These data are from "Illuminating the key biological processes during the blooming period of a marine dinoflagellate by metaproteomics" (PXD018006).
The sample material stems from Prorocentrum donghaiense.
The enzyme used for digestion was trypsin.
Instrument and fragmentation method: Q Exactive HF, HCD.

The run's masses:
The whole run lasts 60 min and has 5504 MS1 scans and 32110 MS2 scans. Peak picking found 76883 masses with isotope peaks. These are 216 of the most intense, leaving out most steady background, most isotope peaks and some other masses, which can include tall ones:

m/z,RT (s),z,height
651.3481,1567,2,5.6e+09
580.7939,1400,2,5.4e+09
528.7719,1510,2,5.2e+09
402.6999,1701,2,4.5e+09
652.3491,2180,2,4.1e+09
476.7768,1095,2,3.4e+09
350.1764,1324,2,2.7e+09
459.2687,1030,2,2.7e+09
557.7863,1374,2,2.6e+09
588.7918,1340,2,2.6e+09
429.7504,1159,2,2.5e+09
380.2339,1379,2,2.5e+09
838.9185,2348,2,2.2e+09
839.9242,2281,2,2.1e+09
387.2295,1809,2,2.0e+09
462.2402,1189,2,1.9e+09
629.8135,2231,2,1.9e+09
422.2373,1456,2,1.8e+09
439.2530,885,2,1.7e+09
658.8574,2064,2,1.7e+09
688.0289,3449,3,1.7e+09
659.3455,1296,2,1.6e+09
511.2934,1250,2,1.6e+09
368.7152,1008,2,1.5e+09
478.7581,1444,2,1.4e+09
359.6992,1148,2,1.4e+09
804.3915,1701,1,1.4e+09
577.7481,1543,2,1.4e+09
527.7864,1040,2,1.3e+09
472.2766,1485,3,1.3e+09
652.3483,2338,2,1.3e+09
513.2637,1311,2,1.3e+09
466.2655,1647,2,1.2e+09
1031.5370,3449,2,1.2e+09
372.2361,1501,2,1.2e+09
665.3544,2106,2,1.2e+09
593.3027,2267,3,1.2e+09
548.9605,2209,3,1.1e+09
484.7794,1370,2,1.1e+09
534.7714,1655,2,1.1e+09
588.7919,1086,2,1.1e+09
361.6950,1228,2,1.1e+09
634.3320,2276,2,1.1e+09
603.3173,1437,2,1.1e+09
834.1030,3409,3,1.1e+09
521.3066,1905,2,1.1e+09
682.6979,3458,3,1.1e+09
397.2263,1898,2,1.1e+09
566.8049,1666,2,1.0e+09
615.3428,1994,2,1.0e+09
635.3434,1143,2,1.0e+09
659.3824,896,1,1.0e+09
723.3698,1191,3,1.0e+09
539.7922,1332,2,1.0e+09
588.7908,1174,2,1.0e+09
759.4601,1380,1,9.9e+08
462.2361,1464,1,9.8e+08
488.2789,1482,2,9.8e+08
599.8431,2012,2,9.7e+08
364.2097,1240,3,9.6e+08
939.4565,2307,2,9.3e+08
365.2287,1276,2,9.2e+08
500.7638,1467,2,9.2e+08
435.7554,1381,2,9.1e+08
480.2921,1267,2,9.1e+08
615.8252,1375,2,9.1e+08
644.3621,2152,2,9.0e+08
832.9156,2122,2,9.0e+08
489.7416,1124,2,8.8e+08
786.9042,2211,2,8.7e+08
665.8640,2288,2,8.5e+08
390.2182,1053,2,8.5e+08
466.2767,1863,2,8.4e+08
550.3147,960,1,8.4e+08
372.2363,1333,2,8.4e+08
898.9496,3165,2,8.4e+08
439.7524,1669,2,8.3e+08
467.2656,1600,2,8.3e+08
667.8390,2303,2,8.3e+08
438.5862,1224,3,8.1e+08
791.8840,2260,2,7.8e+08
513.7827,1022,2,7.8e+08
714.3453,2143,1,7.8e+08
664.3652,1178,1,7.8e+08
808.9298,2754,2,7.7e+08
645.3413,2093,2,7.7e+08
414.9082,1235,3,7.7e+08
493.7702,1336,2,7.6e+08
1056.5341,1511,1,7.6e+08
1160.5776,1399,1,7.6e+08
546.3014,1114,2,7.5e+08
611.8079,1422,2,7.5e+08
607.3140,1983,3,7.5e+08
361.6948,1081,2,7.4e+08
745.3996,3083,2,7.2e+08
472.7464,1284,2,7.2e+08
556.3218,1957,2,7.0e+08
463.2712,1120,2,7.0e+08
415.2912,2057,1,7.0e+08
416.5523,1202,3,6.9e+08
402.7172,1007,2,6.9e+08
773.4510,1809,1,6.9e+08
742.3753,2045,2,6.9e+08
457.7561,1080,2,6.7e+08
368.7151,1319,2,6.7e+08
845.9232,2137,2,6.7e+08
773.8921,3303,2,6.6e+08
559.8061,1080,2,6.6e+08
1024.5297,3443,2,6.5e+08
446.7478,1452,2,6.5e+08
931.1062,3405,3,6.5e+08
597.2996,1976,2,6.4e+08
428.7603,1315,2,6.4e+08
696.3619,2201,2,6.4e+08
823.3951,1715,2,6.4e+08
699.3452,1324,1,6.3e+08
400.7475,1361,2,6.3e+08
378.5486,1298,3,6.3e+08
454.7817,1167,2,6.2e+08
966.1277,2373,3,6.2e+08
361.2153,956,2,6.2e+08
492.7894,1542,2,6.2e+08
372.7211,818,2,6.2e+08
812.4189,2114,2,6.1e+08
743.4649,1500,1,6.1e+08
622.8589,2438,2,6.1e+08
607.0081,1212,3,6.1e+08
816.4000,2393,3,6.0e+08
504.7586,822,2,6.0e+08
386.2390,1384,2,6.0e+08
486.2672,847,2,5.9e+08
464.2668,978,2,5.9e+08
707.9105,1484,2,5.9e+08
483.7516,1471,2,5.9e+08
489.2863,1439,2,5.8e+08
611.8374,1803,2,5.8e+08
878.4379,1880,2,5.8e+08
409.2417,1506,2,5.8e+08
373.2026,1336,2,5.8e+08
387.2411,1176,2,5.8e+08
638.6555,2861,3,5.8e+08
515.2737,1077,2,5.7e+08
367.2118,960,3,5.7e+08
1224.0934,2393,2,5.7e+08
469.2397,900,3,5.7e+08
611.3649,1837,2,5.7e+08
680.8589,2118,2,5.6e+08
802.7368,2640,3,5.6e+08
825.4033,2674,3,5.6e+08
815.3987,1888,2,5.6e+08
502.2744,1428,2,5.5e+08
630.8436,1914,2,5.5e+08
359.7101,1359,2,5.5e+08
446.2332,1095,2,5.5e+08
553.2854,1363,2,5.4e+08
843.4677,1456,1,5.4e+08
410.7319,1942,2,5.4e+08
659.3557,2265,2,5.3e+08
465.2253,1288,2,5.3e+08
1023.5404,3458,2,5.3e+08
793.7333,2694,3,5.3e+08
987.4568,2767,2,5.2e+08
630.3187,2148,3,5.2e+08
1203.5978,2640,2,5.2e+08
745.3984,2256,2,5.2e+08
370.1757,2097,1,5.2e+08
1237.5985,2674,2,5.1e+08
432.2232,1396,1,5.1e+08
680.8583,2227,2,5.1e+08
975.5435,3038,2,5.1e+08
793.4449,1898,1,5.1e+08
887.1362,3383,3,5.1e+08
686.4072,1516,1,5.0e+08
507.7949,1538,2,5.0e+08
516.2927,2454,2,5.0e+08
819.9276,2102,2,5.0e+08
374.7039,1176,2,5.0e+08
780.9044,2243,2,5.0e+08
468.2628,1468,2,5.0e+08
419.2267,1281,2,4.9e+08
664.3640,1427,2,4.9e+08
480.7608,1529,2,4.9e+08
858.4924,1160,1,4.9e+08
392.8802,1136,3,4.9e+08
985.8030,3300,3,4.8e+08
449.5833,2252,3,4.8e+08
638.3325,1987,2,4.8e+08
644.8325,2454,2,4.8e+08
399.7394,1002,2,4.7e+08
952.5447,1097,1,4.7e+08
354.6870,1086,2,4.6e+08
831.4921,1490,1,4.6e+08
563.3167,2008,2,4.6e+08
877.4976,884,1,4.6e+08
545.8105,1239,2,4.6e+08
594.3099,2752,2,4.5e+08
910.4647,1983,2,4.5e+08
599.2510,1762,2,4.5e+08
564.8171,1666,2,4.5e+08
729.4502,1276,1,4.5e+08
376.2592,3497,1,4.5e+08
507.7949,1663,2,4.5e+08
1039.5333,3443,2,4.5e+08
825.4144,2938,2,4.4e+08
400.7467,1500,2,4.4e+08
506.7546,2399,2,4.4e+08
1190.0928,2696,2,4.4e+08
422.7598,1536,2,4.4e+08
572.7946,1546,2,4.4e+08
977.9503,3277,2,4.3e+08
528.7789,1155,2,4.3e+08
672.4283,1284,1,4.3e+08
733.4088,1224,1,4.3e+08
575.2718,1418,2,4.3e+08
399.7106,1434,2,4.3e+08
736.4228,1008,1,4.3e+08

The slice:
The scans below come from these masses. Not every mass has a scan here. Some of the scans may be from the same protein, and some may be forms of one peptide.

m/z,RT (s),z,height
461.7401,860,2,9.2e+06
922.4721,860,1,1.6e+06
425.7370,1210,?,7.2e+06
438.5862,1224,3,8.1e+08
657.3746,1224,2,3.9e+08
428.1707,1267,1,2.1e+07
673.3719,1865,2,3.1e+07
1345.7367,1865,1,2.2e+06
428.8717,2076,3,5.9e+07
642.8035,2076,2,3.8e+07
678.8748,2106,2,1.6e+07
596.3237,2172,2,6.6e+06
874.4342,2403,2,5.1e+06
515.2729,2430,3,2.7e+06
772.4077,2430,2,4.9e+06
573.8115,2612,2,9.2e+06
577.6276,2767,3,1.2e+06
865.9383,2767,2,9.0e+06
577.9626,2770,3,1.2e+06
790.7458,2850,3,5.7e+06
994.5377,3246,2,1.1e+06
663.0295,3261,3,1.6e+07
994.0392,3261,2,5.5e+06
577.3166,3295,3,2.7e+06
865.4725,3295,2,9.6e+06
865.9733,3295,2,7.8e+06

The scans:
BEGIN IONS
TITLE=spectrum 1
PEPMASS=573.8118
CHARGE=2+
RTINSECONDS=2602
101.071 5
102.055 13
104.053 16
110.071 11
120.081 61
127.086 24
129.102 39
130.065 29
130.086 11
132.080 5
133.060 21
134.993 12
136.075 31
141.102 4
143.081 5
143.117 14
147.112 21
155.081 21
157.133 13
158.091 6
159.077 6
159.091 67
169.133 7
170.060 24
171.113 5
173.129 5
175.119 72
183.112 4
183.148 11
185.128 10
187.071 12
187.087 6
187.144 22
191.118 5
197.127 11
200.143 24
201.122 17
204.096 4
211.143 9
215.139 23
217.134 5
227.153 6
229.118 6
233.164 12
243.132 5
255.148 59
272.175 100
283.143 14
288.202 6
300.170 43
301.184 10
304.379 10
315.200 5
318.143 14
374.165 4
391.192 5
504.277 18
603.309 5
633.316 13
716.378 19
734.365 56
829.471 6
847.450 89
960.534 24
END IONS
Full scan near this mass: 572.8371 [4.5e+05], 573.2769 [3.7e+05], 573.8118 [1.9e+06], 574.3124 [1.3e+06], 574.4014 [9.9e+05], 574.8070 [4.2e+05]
Peak annotations: 102.055: immonium E, 158.091: y1-NH3, 159.091: immonium W, 175.119: y1, 187.144: int. IT-CO, 197.127: int. IT-H2O, 215.139: int. IT, 243.132: int. EI, 272.175: a2, 300.170: b2, 374.165: y3-NH3, 391.192: y3, 504.277: y4, 633.316: y5, 734.365: y6, 847.450: y7, 960.534: y8
Leading candidate: WLITEITDR
Reliability: 0.99
Other contenders: none in contention

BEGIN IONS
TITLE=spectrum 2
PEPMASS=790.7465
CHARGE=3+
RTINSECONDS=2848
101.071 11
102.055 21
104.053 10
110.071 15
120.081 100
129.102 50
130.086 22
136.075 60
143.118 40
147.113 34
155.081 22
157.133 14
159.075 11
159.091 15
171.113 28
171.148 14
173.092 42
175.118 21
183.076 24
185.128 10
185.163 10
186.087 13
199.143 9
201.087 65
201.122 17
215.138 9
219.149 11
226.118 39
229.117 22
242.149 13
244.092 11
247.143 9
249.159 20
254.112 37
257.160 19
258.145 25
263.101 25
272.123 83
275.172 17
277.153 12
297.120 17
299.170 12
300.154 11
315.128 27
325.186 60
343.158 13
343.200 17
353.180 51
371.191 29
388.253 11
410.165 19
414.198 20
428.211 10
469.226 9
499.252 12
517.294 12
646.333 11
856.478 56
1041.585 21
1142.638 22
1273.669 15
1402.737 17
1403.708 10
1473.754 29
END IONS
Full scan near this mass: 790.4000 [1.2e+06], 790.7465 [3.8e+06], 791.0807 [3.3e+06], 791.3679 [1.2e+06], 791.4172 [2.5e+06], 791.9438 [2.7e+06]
Peak annotations: 101.071: immonium Q, 102.055: a1, 104.053: immonium M, 129.102: y1-H2O, 130.086: y1-NH3, 143.118: int. AV-CO, 147.113: y1, 157.133: int. AL-CO, 159.075: int. TG, 171.113: int. AV, 171.148: int. VV-CO, 173.092: a2, 183.076: b2-H2O, 185.128: int. AL, 186.087: int. NA, 199.143: int. VV, 201.087: b2, 201.122: int. VE-CO, 229.117: int. VE, 242.149: int. IQ, 244.092: int. EN, 254.112: b3-H2O, 257.160: y2-H2O, 258.145: y2-NH3, 272.123: b3, 275.172: y2, 297.120: int. ENA-H2O, 299.170: int. NAL, 315.128: int. ENA, 343.158: int. VEN, 353.180: b4-H2O, 371.191: b4, 388.253: y3, 414.198: int. VENA, 428.211: int. ENAL, 469.226: int. PLEE, 517.294: y4, 646.333: y5, 856.478: y7, 1041.585: y9, 1142.638: y10, 1273.669: y11, 1402.737: y12, 1473.754: y13
Leading candidate: EAAVVENALAEMTGKPLEEIQK
Reliability: 0.99
Other contenders: none in contention

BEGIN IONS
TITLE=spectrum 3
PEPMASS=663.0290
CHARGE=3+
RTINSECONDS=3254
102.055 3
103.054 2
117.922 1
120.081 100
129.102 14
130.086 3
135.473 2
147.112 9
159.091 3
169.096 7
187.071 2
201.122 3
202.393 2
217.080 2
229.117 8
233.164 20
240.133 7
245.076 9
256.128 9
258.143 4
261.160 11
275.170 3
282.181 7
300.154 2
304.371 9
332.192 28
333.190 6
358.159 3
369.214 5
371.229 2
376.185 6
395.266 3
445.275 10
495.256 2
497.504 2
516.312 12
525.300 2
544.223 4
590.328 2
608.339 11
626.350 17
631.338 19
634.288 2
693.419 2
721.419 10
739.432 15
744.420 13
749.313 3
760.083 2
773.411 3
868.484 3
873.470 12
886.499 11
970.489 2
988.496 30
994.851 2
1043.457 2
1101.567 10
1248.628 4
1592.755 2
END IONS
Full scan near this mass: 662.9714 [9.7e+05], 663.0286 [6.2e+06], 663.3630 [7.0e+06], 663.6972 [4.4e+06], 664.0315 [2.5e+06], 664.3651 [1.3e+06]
Peak annotations: 102.055: a1, 120.081: immonium F, 129.102: y1-H2O, 130.086: y1-NH3, 147.112: y1, 169.096: int. PA, 187.071: int. DA, 201.122: int. ID-CO, 217.080: int. DE-CO, 229.117: int. ID, 233.164: int. IF-CO, 240.133: b2-H2O, 245.076: int. DE, 256.128: int. SPA, 258.143: b2, 261.160: int. IF, 275.170: y2, 282.181: int. PAI, 300.154: int. LDA, 332.192: y3, 358.159: int. IDE, 369.214: int. SPAI, 376.185: int. FID, 395.266: int. PAII, 445.275: y4, 495.256: b5-H2O, 516.312: y5, 608.339: b6-H2O, 626.350: b6, 631.338: y6, 721.419: b7-H2O, 739.432: b7, 744.420: y7, 868.484: b8-H2O, 873.470: y8, 886.499: b8, 970.489: y9-H2O, 988.496: y9, 1101.567: y10, 1248.628: y11
Leading candidate: EKSPAIIFIDELDAIGQK
Reliability: 0.99
Other contenders: none in contention

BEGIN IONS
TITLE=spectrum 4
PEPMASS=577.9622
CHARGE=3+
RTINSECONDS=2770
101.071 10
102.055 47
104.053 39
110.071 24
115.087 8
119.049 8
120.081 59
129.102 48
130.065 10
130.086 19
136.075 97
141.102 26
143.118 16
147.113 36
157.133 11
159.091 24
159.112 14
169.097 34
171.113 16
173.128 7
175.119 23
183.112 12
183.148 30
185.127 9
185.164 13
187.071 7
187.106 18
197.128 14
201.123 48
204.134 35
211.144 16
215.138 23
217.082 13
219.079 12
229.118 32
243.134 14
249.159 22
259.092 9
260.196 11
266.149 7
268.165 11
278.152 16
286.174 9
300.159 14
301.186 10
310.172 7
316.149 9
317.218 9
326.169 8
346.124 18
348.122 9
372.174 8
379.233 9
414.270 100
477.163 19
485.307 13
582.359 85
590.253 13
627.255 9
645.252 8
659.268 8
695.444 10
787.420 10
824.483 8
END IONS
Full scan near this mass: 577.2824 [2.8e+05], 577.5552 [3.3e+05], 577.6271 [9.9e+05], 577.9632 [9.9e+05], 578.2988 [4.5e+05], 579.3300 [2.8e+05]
Peak annotations: 102.055: immonium E, 104.053: immonium M, 129.102: y1-H2O, 130.086: y1-NH3, 147.113: y1, 159.112: y3²⁺, 187.106: y2-NH3, 204.134: y2, 219.079: b2, 266.149: int. PAP, 268.165: int. PLG, 316.149: int. SVE, 317.218: y3, 346.124: int. SEE, 348.122: b3, 372.174: int. EEI, 379.233: int. LPAP, 414.270: y4, 477.163: b4, 485.307: y5, 582.359: y6, 590.253: b5, 695.444: y7, 824.483: y8
Leading candidate: MSEEIMSVELPAPLGK at M+1
Reliability: 0.99
Other contenders: none in contention

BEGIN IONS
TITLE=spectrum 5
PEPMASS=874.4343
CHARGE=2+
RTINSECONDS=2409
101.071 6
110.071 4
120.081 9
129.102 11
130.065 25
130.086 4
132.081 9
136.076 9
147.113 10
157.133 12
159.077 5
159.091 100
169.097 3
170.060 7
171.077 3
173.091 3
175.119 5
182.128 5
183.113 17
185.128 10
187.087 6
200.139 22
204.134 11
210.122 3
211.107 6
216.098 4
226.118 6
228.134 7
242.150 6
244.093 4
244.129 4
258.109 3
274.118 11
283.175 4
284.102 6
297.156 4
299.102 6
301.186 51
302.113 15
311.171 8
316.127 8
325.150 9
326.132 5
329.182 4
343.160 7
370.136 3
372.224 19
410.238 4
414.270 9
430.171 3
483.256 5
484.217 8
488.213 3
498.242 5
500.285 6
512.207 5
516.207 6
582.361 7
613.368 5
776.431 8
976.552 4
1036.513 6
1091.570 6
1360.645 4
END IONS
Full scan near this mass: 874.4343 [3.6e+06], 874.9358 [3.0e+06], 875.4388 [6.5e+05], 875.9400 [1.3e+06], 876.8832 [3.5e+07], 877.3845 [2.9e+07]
Peak annotations: 129.102: y1-H2O, 130.086: y1-NH3, 147.113: y1, 204.134: y2, 414.270: y4, 582.361: y6
Leading candidate: MSEEIM[Oxidation]SVELPAPLGK at M+1
Reliability: 0.35
Other contenders: WDRPRLSGAVM[Oxidation]SGSGR (0.15)

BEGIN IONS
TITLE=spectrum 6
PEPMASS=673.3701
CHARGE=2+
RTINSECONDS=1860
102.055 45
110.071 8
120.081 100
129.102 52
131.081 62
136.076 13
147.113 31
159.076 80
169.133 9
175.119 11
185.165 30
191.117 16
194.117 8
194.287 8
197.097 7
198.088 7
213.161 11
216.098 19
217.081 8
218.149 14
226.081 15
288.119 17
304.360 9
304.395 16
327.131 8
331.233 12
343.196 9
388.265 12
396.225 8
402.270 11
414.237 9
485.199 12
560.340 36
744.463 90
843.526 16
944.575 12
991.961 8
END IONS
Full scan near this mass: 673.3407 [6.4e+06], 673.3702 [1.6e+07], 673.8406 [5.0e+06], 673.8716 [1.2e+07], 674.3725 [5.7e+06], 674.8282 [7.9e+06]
Peak annotations: 102.055: immonium E, 129.102: y1-H2O, 131.081: a2, 147.113: y1, 159.076: b2, 198.088: int. NT-H2O, 216.098: int. NT, 218.149: y2, 288.119: b3, 331.233: y3, 343.196: int. ALSA, 402.270: y4, 485.199: b5-H2O, 560.340: y6, 744.463: y8, 843.526: y9, 944.575: y10
Leading candidate: SAENTVALSAALAK
Reliability: 0.99
Other contenders: none in contention

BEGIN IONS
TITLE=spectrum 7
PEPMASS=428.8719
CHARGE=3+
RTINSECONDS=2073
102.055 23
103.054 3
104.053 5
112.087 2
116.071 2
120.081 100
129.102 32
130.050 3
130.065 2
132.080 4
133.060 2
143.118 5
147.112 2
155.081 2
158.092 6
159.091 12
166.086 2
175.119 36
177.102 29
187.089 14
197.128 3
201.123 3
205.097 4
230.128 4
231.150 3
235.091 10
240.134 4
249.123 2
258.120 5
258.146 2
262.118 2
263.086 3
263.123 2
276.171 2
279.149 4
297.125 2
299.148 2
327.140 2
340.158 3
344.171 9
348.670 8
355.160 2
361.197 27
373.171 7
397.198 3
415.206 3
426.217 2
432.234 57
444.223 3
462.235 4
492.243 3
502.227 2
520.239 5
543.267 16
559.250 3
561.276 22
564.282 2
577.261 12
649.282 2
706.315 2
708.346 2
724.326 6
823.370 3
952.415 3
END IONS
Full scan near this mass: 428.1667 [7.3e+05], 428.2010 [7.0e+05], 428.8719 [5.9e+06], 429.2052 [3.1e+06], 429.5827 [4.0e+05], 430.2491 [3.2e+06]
Peak annotations: 102.055: immonium E, 112.087: immonium R-NH3, 120.081: immonium F, 158.092: y1-NH3, 159.091: immonium W, 175.119: y1, 177.102: a2, 187.089: b2-H2O, 205.097: b2, 240.134: int. KE-H2O, 258.146: int. KE, 276.171: int. FK, 344.171: y2-NH3, 355.160: int. KED-H2O, 361.197: y2, 373.171: int. KED, 415.206: y3-NH3, 432.234: y3, 444.223: b4-H2O, 462.235: b4, 520.239: int. FKED, 543.267: y4-H2O, 559.250: b5-H2O, 561.276: y4, 577.261: b5, 706.315: b6-H2O, 708.346: y5, 724.326: b6, 823.370: y6, 952.415: y7
Leading candidate: GFKEDFEAWR
Reliability: 0.99
Other contenders: none in contention

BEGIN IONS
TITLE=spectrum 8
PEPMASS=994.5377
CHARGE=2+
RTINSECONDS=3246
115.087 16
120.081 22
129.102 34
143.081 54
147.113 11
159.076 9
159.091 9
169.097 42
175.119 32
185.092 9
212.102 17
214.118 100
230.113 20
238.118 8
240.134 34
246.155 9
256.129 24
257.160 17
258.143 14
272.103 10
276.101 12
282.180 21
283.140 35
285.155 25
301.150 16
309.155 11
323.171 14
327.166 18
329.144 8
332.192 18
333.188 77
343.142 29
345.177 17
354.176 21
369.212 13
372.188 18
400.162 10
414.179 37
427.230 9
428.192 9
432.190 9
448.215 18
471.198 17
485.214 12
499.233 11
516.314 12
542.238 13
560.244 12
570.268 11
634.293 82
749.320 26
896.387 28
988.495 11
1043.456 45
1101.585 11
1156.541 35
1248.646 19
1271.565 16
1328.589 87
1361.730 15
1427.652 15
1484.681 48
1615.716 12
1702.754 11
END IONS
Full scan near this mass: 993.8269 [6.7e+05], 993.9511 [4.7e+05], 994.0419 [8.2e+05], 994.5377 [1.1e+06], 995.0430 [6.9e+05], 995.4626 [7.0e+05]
Peak annotations: 120.081: immonium F, 129.102: y1-H2O, 147.113: y1, 240.134: b2-H2O, 257.160: y2-H2O, 258.143: b2, 327.166: b3-H2O, 332.192: y3, 345.177: b3, 516.314: y5, 988.495: y9, 1101.585: y10, 1248.646: y11, 1361.730: y12
Leading candidate: EKSPAIIFIDELDAIGQK at M+1
Reliability: 0.90
Other contenders: none in contention

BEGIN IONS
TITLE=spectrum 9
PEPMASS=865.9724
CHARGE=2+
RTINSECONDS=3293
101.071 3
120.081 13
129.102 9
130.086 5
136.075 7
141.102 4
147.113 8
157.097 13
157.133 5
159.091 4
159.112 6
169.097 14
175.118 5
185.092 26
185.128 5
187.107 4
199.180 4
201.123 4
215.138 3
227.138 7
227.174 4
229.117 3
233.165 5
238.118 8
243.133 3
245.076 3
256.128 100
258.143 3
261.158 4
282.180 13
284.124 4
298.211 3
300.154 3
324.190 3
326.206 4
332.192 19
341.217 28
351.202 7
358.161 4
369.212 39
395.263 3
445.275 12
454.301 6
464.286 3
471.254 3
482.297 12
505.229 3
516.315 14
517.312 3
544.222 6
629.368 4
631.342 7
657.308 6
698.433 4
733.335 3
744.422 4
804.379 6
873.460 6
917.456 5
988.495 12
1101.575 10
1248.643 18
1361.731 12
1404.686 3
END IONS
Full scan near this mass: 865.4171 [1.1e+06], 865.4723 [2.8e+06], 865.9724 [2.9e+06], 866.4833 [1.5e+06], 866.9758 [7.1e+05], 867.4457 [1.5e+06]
Peak annotations: 101.071: immonium Q, 120.081: immonium F, 129.102: y1-H2O, 130.086: y1-NH3, 141.102: int. PA-CO, 147.113: y1, 157.097: a2, 157.133: int. AI-CO, 169.097: int. PA, 185.092: b2, 185.128: int. AI, 199.180: int. II-CO, 201.123: int. ID-CO, 215.138: int. EL-CO, 227.174: int. II, 229.117: int. ID, 233.165: int. IF-CO, 238.118: b3-H2O, 243.133: int. EL, 245.076: int. DE, 256.128: b3, 258.143: y2-NH3, 261.158: int. IF, 282.180: int. PAI, 298.211: int. AII, 300.154: int. LDA, 332.192: y3, 341.217: a4, 351.202: b4-H2O, 358.161: int. IDE, 369.212: b4, 395.263: int. PAII, 445.275: y4, 454.301: a5, 464.286: b5-H2O, 482.297: b5, 505.229: int. FIDE, 516.315: y5, 629.368: b6, 631.342: y6, 744.422: y7, 873.460: y8, 988.495: y9, 1101.575: y10, 1248.643: y11, 1361.731: y12
Leading candidate: SPAIIFIDELDAIGQK at M+1
Reliability: 0.99
Other contenders: none in contention

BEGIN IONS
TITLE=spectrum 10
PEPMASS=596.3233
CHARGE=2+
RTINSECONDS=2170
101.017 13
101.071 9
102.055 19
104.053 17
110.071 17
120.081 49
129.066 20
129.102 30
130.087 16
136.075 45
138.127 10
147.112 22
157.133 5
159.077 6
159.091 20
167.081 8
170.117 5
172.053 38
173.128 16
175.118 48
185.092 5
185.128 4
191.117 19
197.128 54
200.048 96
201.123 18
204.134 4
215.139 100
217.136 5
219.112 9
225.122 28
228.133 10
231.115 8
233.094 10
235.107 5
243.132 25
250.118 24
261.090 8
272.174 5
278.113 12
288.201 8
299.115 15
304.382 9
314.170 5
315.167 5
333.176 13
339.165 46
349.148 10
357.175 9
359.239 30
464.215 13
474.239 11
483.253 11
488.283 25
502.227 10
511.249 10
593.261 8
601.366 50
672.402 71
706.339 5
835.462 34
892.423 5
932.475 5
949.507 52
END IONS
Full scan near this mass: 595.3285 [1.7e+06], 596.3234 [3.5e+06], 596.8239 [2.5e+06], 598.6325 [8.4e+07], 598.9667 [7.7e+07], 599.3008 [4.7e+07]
Peak annotations: 102.055: a1, 136.075: immonium Y, 157.133: int. AL-CO, 175.118: y1, 185.128: int. AL, 215.139: a2, 225.122: b2-H2O, 228.133: int. IN, 235.107: int. YA, 243.132: b2, 250.118: int. NY-CO, 278.113: int. NY, 288.201: y2, 314.170: int. ALE, 339.165: b3-H2O, 349.148: int. NYA, 357.175: b3, 359.239: y3, 488.283: y4, 502.227: b4-H2O, 601.366: y5, 672.402: y6, 835.462: y7, 932.475: y8-NH3, 949.507: y8
Leading candidate: EINYALEALR
Reliability: 0.99
Other contenders: none in contention

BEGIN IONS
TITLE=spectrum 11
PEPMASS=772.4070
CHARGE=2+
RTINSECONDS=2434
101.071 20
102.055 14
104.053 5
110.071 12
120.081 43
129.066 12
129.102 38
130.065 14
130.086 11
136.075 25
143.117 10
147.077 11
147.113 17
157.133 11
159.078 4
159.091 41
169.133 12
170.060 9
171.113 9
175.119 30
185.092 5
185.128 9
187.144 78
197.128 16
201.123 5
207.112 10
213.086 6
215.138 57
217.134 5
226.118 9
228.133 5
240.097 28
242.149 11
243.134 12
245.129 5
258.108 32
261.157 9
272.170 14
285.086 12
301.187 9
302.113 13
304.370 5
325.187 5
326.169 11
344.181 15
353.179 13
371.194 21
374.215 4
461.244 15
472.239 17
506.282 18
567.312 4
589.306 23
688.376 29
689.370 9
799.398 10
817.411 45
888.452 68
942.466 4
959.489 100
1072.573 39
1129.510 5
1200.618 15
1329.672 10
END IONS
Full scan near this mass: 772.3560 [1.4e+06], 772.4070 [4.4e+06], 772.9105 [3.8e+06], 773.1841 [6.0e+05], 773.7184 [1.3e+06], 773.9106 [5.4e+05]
Peak annotations: 101.071: immonium Q, 102.055: immonium E, 129.066: int. GA, 157.133: int. LA-CO, 175.119: y1, 185.128: int. LA, 187.144: a2, 197.128: b2-H2O, 215.138: b2, 228.133: int. VQ, 240.097: int. EQ-H2O, 242.149: int. QL, 243.134: int. LE, 258.108: int. EQ, 326.169: b3-H2O, 344.181: b3, 353.179: int. LEQ-H2O, 371.194: int. LEQ, 374.215: y4, 461.244: y5, 472.239: b4, 567.312: b5-H2O, 589.306: y6, 688.376: y7, 799.398: y8-H2O, 817.411: y8, 888.452: y9, 942.466: y10-NH3, 959.489: y10, 1072.573: y11, 1329.672: y13
Leading candidate: TLEQLAAEVQSGAAR
Reliability: 0.99
Other contenders: none in contention

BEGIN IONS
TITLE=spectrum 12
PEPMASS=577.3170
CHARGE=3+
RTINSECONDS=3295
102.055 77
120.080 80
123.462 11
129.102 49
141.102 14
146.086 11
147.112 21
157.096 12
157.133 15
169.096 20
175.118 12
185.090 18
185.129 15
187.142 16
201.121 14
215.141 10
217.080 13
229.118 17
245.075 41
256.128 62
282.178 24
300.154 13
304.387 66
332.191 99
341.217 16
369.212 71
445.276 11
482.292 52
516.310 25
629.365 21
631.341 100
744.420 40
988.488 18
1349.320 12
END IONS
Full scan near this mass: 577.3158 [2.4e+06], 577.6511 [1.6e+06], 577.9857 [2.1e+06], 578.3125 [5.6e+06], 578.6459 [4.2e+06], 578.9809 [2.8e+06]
Compared with scan 3, this peptide measures about 257.14 Da lighter. The peaks in common include that scan's y1, y3, y4, y5, y6, y7 and y9. Shifted by that mass: that scan's b6 to 369.212 (b4 here), b7 to 482.292 (b5 here), b8 to 629.365 (b6 here).
Peak annotations: 102.055: immonium E, 120.080: immonium F, 129.102: y1-H2O, 141.102: int. PA-CO, 147.112: y1, 157.096: a2, 157.133: int. AI-CO, 169.096: int. PA, 185.090: b2, 185.129: int. AI, 201.121: int. ID-CO, 217.080: int. DE-CO, 229.118: int. ID, 245.075: int. DE, 256.128: b3, 282.178: int. PAI, 300.154: int. LDA, 332.191: y3, 341.217: a4, 369.212: b4, 445.276: y4, 482.292: b5, 516.310: y5, 629.365: b6, 631.341: y6, 744.420: y7, 988.488: y9
Leading candidate: SPAIIFIDELDAIGQK
Reliability: 0.99
Other contenders: none in contention

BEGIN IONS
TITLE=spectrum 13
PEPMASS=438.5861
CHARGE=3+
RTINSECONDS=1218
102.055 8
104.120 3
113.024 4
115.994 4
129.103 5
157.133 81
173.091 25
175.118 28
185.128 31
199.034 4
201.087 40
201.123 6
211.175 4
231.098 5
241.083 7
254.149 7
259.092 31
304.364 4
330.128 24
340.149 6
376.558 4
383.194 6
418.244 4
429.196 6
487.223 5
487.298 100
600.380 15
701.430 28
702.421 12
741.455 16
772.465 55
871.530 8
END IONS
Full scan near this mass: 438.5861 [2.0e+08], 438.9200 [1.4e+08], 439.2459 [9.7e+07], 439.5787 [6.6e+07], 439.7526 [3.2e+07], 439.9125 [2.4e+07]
Peak annotations: 102.055: immonium E, 157.133: a2, 173.091: int. AT, 175.118: y1, 185.128: b2, 201.087: int. AE, 231.098: int. EE-CO, 241.083: int. EE-H2O, 259.092: int. EE, 330.128: int. AEE, 429.196: int. AEEV, 487.298: y4, 600.380: y5, 701.430: y6, 772.465: y7, 871.530: y8
Leading candidate: IAEEVATIPSKR
Reliability: 0.99
Other contenders: none in contention

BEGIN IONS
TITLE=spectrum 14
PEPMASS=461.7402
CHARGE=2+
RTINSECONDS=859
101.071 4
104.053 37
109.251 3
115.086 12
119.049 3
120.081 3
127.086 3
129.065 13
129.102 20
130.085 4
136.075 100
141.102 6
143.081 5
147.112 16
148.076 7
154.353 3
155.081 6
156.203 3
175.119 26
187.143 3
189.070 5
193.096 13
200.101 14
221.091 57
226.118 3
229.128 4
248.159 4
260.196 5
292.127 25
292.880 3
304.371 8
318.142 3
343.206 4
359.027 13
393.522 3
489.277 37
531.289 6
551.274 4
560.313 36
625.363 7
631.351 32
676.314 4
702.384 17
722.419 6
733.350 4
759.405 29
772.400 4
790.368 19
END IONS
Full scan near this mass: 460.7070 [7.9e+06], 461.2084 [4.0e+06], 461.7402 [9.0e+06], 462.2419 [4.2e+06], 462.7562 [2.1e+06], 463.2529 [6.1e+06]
Peak annotations: 101.071: int. GA-CO, 115.086: int. AA-CO, 129.065: int. GA, 136.075: immonium Y, 143.081: int. AA, 175.119: y1, 193.096: a2, 200.101: int. GAA, 221.091: b2, 229.128: y2-NH3, 292.127: b3, 489.277: y5, 560.313: y6, 631.351: y7, 702.384: y8, 759.405: y9
Leading candidate: YGAAAGSVAR
Reliability: 0.99
Other contenders: none in contention

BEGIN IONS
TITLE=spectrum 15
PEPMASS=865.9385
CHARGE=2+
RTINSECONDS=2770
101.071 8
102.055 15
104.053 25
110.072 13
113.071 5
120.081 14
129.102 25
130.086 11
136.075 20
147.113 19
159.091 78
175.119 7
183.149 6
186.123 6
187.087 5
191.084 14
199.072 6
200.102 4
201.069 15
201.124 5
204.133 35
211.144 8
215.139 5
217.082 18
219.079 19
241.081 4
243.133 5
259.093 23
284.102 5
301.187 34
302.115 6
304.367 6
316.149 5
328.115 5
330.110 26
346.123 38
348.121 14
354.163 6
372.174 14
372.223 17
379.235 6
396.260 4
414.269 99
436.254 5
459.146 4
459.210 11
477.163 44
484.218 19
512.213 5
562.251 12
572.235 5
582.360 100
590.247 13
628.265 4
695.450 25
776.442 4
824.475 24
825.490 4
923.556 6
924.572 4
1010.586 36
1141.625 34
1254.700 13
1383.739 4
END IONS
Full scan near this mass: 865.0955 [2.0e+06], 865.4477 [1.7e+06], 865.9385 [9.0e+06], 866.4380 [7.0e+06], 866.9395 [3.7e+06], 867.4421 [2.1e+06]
Peak annotations: 102.055: immonium E, 104.053: immonium M, 129.102: y1-H2O, 130.086: y1-NH3, 147.113: y1, 183.149: int. LP-CO, 186.123: y2-H2O, 191.084: a2, 199.072: int. SE-H2O, 201.069: b2-H2O, 204.133: y2, 211.144: int. LP, 215.139: int. EI-CO, 217.082: int. SE, 219.079: b2, 241.081: int. EE-H2O, 243.133: int. EI, 259.093: int. EE, 316.149: int. SVE, 328.115: int. SEE-H2O, 330.110: b3-H2O, 346.123: int. SEE, 348.121: b3, 354.163: int. EEI-H2O, 372.174: int. EEI, 379.235: int. LPAP, 396.260: y4-H2O, 414.269: y4, 436.254: int. PAPLG, 459.210: int. SEEI, 477.163: b4, 562.251: a5, 572.235: b5-H2O, 582.360: y6, 590.247: b5, 695.450: y7, 824.475: y8, 923.556: y9, 1010.586: y10, 1141.625: y11, 1254.700: y12, 1383.739: y13
Leading candidate: MSEEIMSVELPAPLGK
Reliability: 0.99
Other contenders: none in contention

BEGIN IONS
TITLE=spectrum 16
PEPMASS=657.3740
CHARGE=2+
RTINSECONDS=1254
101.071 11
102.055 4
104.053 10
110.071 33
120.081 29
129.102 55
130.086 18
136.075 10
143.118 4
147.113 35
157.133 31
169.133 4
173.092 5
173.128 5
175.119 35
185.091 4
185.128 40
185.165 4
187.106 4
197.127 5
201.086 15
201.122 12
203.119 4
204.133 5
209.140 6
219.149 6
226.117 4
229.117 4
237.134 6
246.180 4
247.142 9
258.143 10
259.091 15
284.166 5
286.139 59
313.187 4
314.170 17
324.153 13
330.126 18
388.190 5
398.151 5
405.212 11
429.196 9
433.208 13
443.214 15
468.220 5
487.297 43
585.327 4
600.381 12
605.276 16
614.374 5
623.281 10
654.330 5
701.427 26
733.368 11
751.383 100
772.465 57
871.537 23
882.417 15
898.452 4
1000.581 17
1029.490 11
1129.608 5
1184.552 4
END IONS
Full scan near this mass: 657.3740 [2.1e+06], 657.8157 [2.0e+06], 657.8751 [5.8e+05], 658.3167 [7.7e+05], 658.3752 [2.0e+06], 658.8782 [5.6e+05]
The same neutral mass as scan 13, in a different charge state. The peaks in common include scan 13's b2, y1, y4, y5, y6, y7 and y8.
Peak annotations: 102.055: immonium E, 157.133: a2, 175.119: y1, 185.128: b2, 313.187: int. PSK, 314.170: b3, 429.196: int. AEEV, 443.214: b4, 487.297: y4, 600.381: y5, 701.427: y6, 772.465: y7, 871.537: y8, 1000.581: y9, 1129.608: y10
Leading candidate: IAEEVATIPSKR
Reliability: 0.99
Other contenders: none in contention

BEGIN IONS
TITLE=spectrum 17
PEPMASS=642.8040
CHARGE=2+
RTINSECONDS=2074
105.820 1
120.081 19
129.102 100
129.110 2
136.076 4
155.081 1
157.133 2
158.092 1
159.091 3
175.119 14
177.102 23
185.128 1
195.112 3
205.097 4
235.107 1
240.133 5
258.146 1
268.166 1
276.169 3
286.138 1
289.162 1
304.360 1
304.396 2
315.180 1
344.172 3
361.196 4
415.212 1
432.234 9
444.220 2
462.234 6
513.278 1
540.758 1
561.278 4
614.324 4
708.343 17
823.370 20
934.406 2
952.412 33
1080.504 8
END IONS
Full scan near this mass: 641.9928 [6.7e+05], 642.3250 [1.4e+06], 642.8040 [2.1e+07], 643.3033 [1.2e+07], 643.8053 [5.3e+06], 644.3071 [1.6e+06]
The same neutral mass as scan 7, at another charge and at about the same time. The peaks in common include scan 7's b4, y1, y2, y3, y4, y5, y6 and y7.
Peak annotations: 120.081: immonium F, 158.092: y1-NH3, 159.091: immonium W, 175.119: y1, 177.102: a2, 205.097: b2, 240.133: int. KE-H2O, 258.146: int. KE, 276.169: int. FK, 315.180: b3-H2O, 344.172: y2-NH3, 361.196: y2, 415.212: y3-NH3, 432.234: y3, 444.220: b4-H2O, 462.234: b4, 540.758: y8²⁺, 561.278: y4, 708.343: y5, 823.370: y6, 934.406: y7-H2O, 952.412: y7, 1080.504: y8
Leading candidate: GFKEDFEAWR
Reliability: 0.99
Other contenders: none in contention

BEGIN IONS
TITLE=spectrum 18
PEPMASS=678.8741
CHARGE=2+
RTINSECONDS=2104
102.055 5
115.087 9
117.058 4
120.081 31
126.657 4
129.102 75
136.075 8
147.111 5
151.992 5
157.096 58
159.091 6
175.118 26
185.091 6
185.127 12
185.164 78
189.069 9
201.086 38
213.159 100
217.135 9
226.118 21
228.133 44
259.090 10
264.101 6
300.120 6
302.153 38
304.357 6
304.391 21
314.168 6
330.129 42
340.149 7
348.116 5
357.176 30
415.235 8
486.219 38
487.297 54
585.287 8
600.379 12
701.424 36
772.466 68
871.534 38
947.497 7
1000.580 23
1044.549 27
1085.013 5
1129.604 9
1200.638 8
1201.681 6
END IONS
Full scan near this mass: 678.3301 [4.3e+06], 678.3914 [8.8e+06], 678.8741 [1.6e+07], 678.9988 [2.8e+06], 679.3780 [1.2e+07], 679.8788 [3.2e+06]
Against scan 13, this peptide measures about 43.00 Da heavier. Shared peaks include scan 13's y1, y4, y5, y6, y7 and y8.
Peak annotations: 102.055: immonium E, 129.102: a1, 157.096: b1, 175.118: y1, 185.091: int. PS, 201.086: int. AE, 228.133: b2, 259.090: int. EE, 330.129: int. AEE, 357.176: b3, 486.219: b4, 487.297: y4, 585.287: b5, 600.379: y5, 701.424: y6, 772.466: y7, 871.534: y8, 1000.580: y9
Leading candidate: [Carbamyl]-IAEEVATIPSKR
Reliability: 0.90
Other contenders: none in contention

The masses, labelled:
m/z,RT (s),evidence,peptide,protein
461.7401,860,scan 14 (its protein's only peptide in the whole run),YGAAAGSVAR,Senescence domain-containing protein (A0ABN9XM28) (rests on one peptide)
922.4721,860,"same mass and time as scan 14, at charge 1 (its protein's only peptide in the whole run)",YGAAAGSVAR,Senescence domain-containing protein (A0ABN9XM28) (rests on one peptide)
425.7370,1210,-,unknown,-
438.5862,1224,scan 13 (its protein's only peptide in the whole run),IAEEVATIPSKR,40S ribosomal protein S17 (A0ABN9UD53) (rests on one peptide)
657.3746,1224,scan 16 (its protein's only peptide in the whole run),IAEEVATIPSKR,40S ribosomal protein S17 (A0ABN9UD53) (rests on one peptide)
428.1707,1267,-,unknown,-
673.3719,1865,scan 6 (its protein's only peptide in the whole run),SAENTVALSAALAK,Uncharacterized protein (A0ABN9PEX8) (rests on one peptide)
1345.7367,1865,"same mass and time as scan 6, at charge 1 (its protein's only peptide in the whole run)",SAENTVALSAALAK,Uncharacterized protein (A0ABN9PEX8) (rests on one peptide)
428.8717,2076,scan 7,GFKEDFEAWR,Uncharacterized protein (A0ABN9UH97)
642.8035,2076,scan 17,GFKEDFEAWR,Uncharacterized protein (A0ABN9UH97)
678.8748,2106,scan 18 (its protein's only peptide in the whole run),[Carbamyl]-IAEEVATIPSKR,40S ribosomal protein S17 (A0ABN9UD53) (rests on one peptide)
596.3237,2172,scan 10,EINYALEALR,Protein farnesyltransferase/geranylgeranyltransferase type-1 subunit alpha (A0ABN9RUB0)
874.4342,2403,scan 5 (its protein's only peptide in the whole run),MSEEIM[Oxidation]SVELPAPLGK at M+1 (only a guess),"Uncharacterized protein (A0ABN9TA17), if the peptide is right (rests on one peptide)"
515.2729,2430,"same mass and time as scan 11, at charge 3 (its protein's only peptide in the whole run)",TLEQLAAEVQSGAAR,Protein kinase domain-containing protein (A0ABN9U1F8) (rests on one peptide)
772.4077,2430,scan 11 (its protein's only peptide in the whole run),TLEQLAAEVQSGAAR,Protein kinase domain-containing protein (A0ABN9U1F8) (rests on one peptide)
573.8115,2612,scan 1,WLITEITDR,Protein farnesyltransferase/geranylgeranyltransferase type-1 subunit alpha (A0ABN9RUB0)
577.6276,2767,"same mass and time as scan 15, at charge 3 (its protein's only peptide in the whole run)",MSEEIMSVELPAPLGK,Uncharacterized protein (A0ABN9TA17) (rests on one peptide)
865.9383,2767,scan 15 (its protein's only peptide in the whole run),MSEEIMSVELPAPLGK,Uncharacterized protein (A0ABN9TA17) (rests on one peptide)
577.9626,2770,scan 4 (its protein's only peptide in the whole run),MSEEIMSVELPAPLGK at M+1,Uncharacterized protein (A0ABN9TA17) (rests on one peptide)
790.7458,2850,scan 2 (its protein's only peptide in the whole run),EAAVVENALAEMTGKPLEEIQK,ATP-dependent Clp protease proteolytic subunit (A0ABN9VEF0) (rests on one peptide)
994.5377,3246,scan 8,EKSPAIIFIDELDAIGQK at M+1,ATPase AAA-type core domain-containing protein (A0ABN9UM70)
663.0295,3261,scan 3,EKSPAIIFIDELDAIGQK,ATPase AAA-type core domain-containing protein (A0ABN9UM70)
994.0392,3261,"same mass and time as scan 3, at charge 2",EKSPAIIFIDELDAIGQK,ATPase AAA-type core domain-containing protein (A0ABN9UM70)
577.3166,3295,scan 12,SPAIIFIDELDAIGQK,ATPase AAA-type core domain-containing protein (A0ABN9UM70)
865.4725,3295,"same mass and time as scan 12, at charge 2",SPAIIFIDELDAIGQK,ATPase AAA-type core domain-containing protein (A0ABN9UM70)
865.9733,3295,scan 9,SPAIIFIDELDAIGQK at M+1,ATPase AAA-type core domain-containing protein (A0ABN9UM70)

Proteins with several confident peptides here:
- Scans 1 and 10: 2 peptides of Protein farnesyltransferase/geranylgeranyltransferase type-1 subunit alpha (PCOR1329_LOCUS23131, A0ABN9RUB0, Prorocentrum cordatum). These scans cover residues 124-132 and 227-236 of its 437 residues.
- Scans 3, 8, 9 and 12: 2 peptides of ATPase AAA-type core domain-containing protein (PCOR1329_LOCUS49801, A0ABN9UM70, Prorocentrum cordatum). These scans cover residues 26-43 of its 51 residues.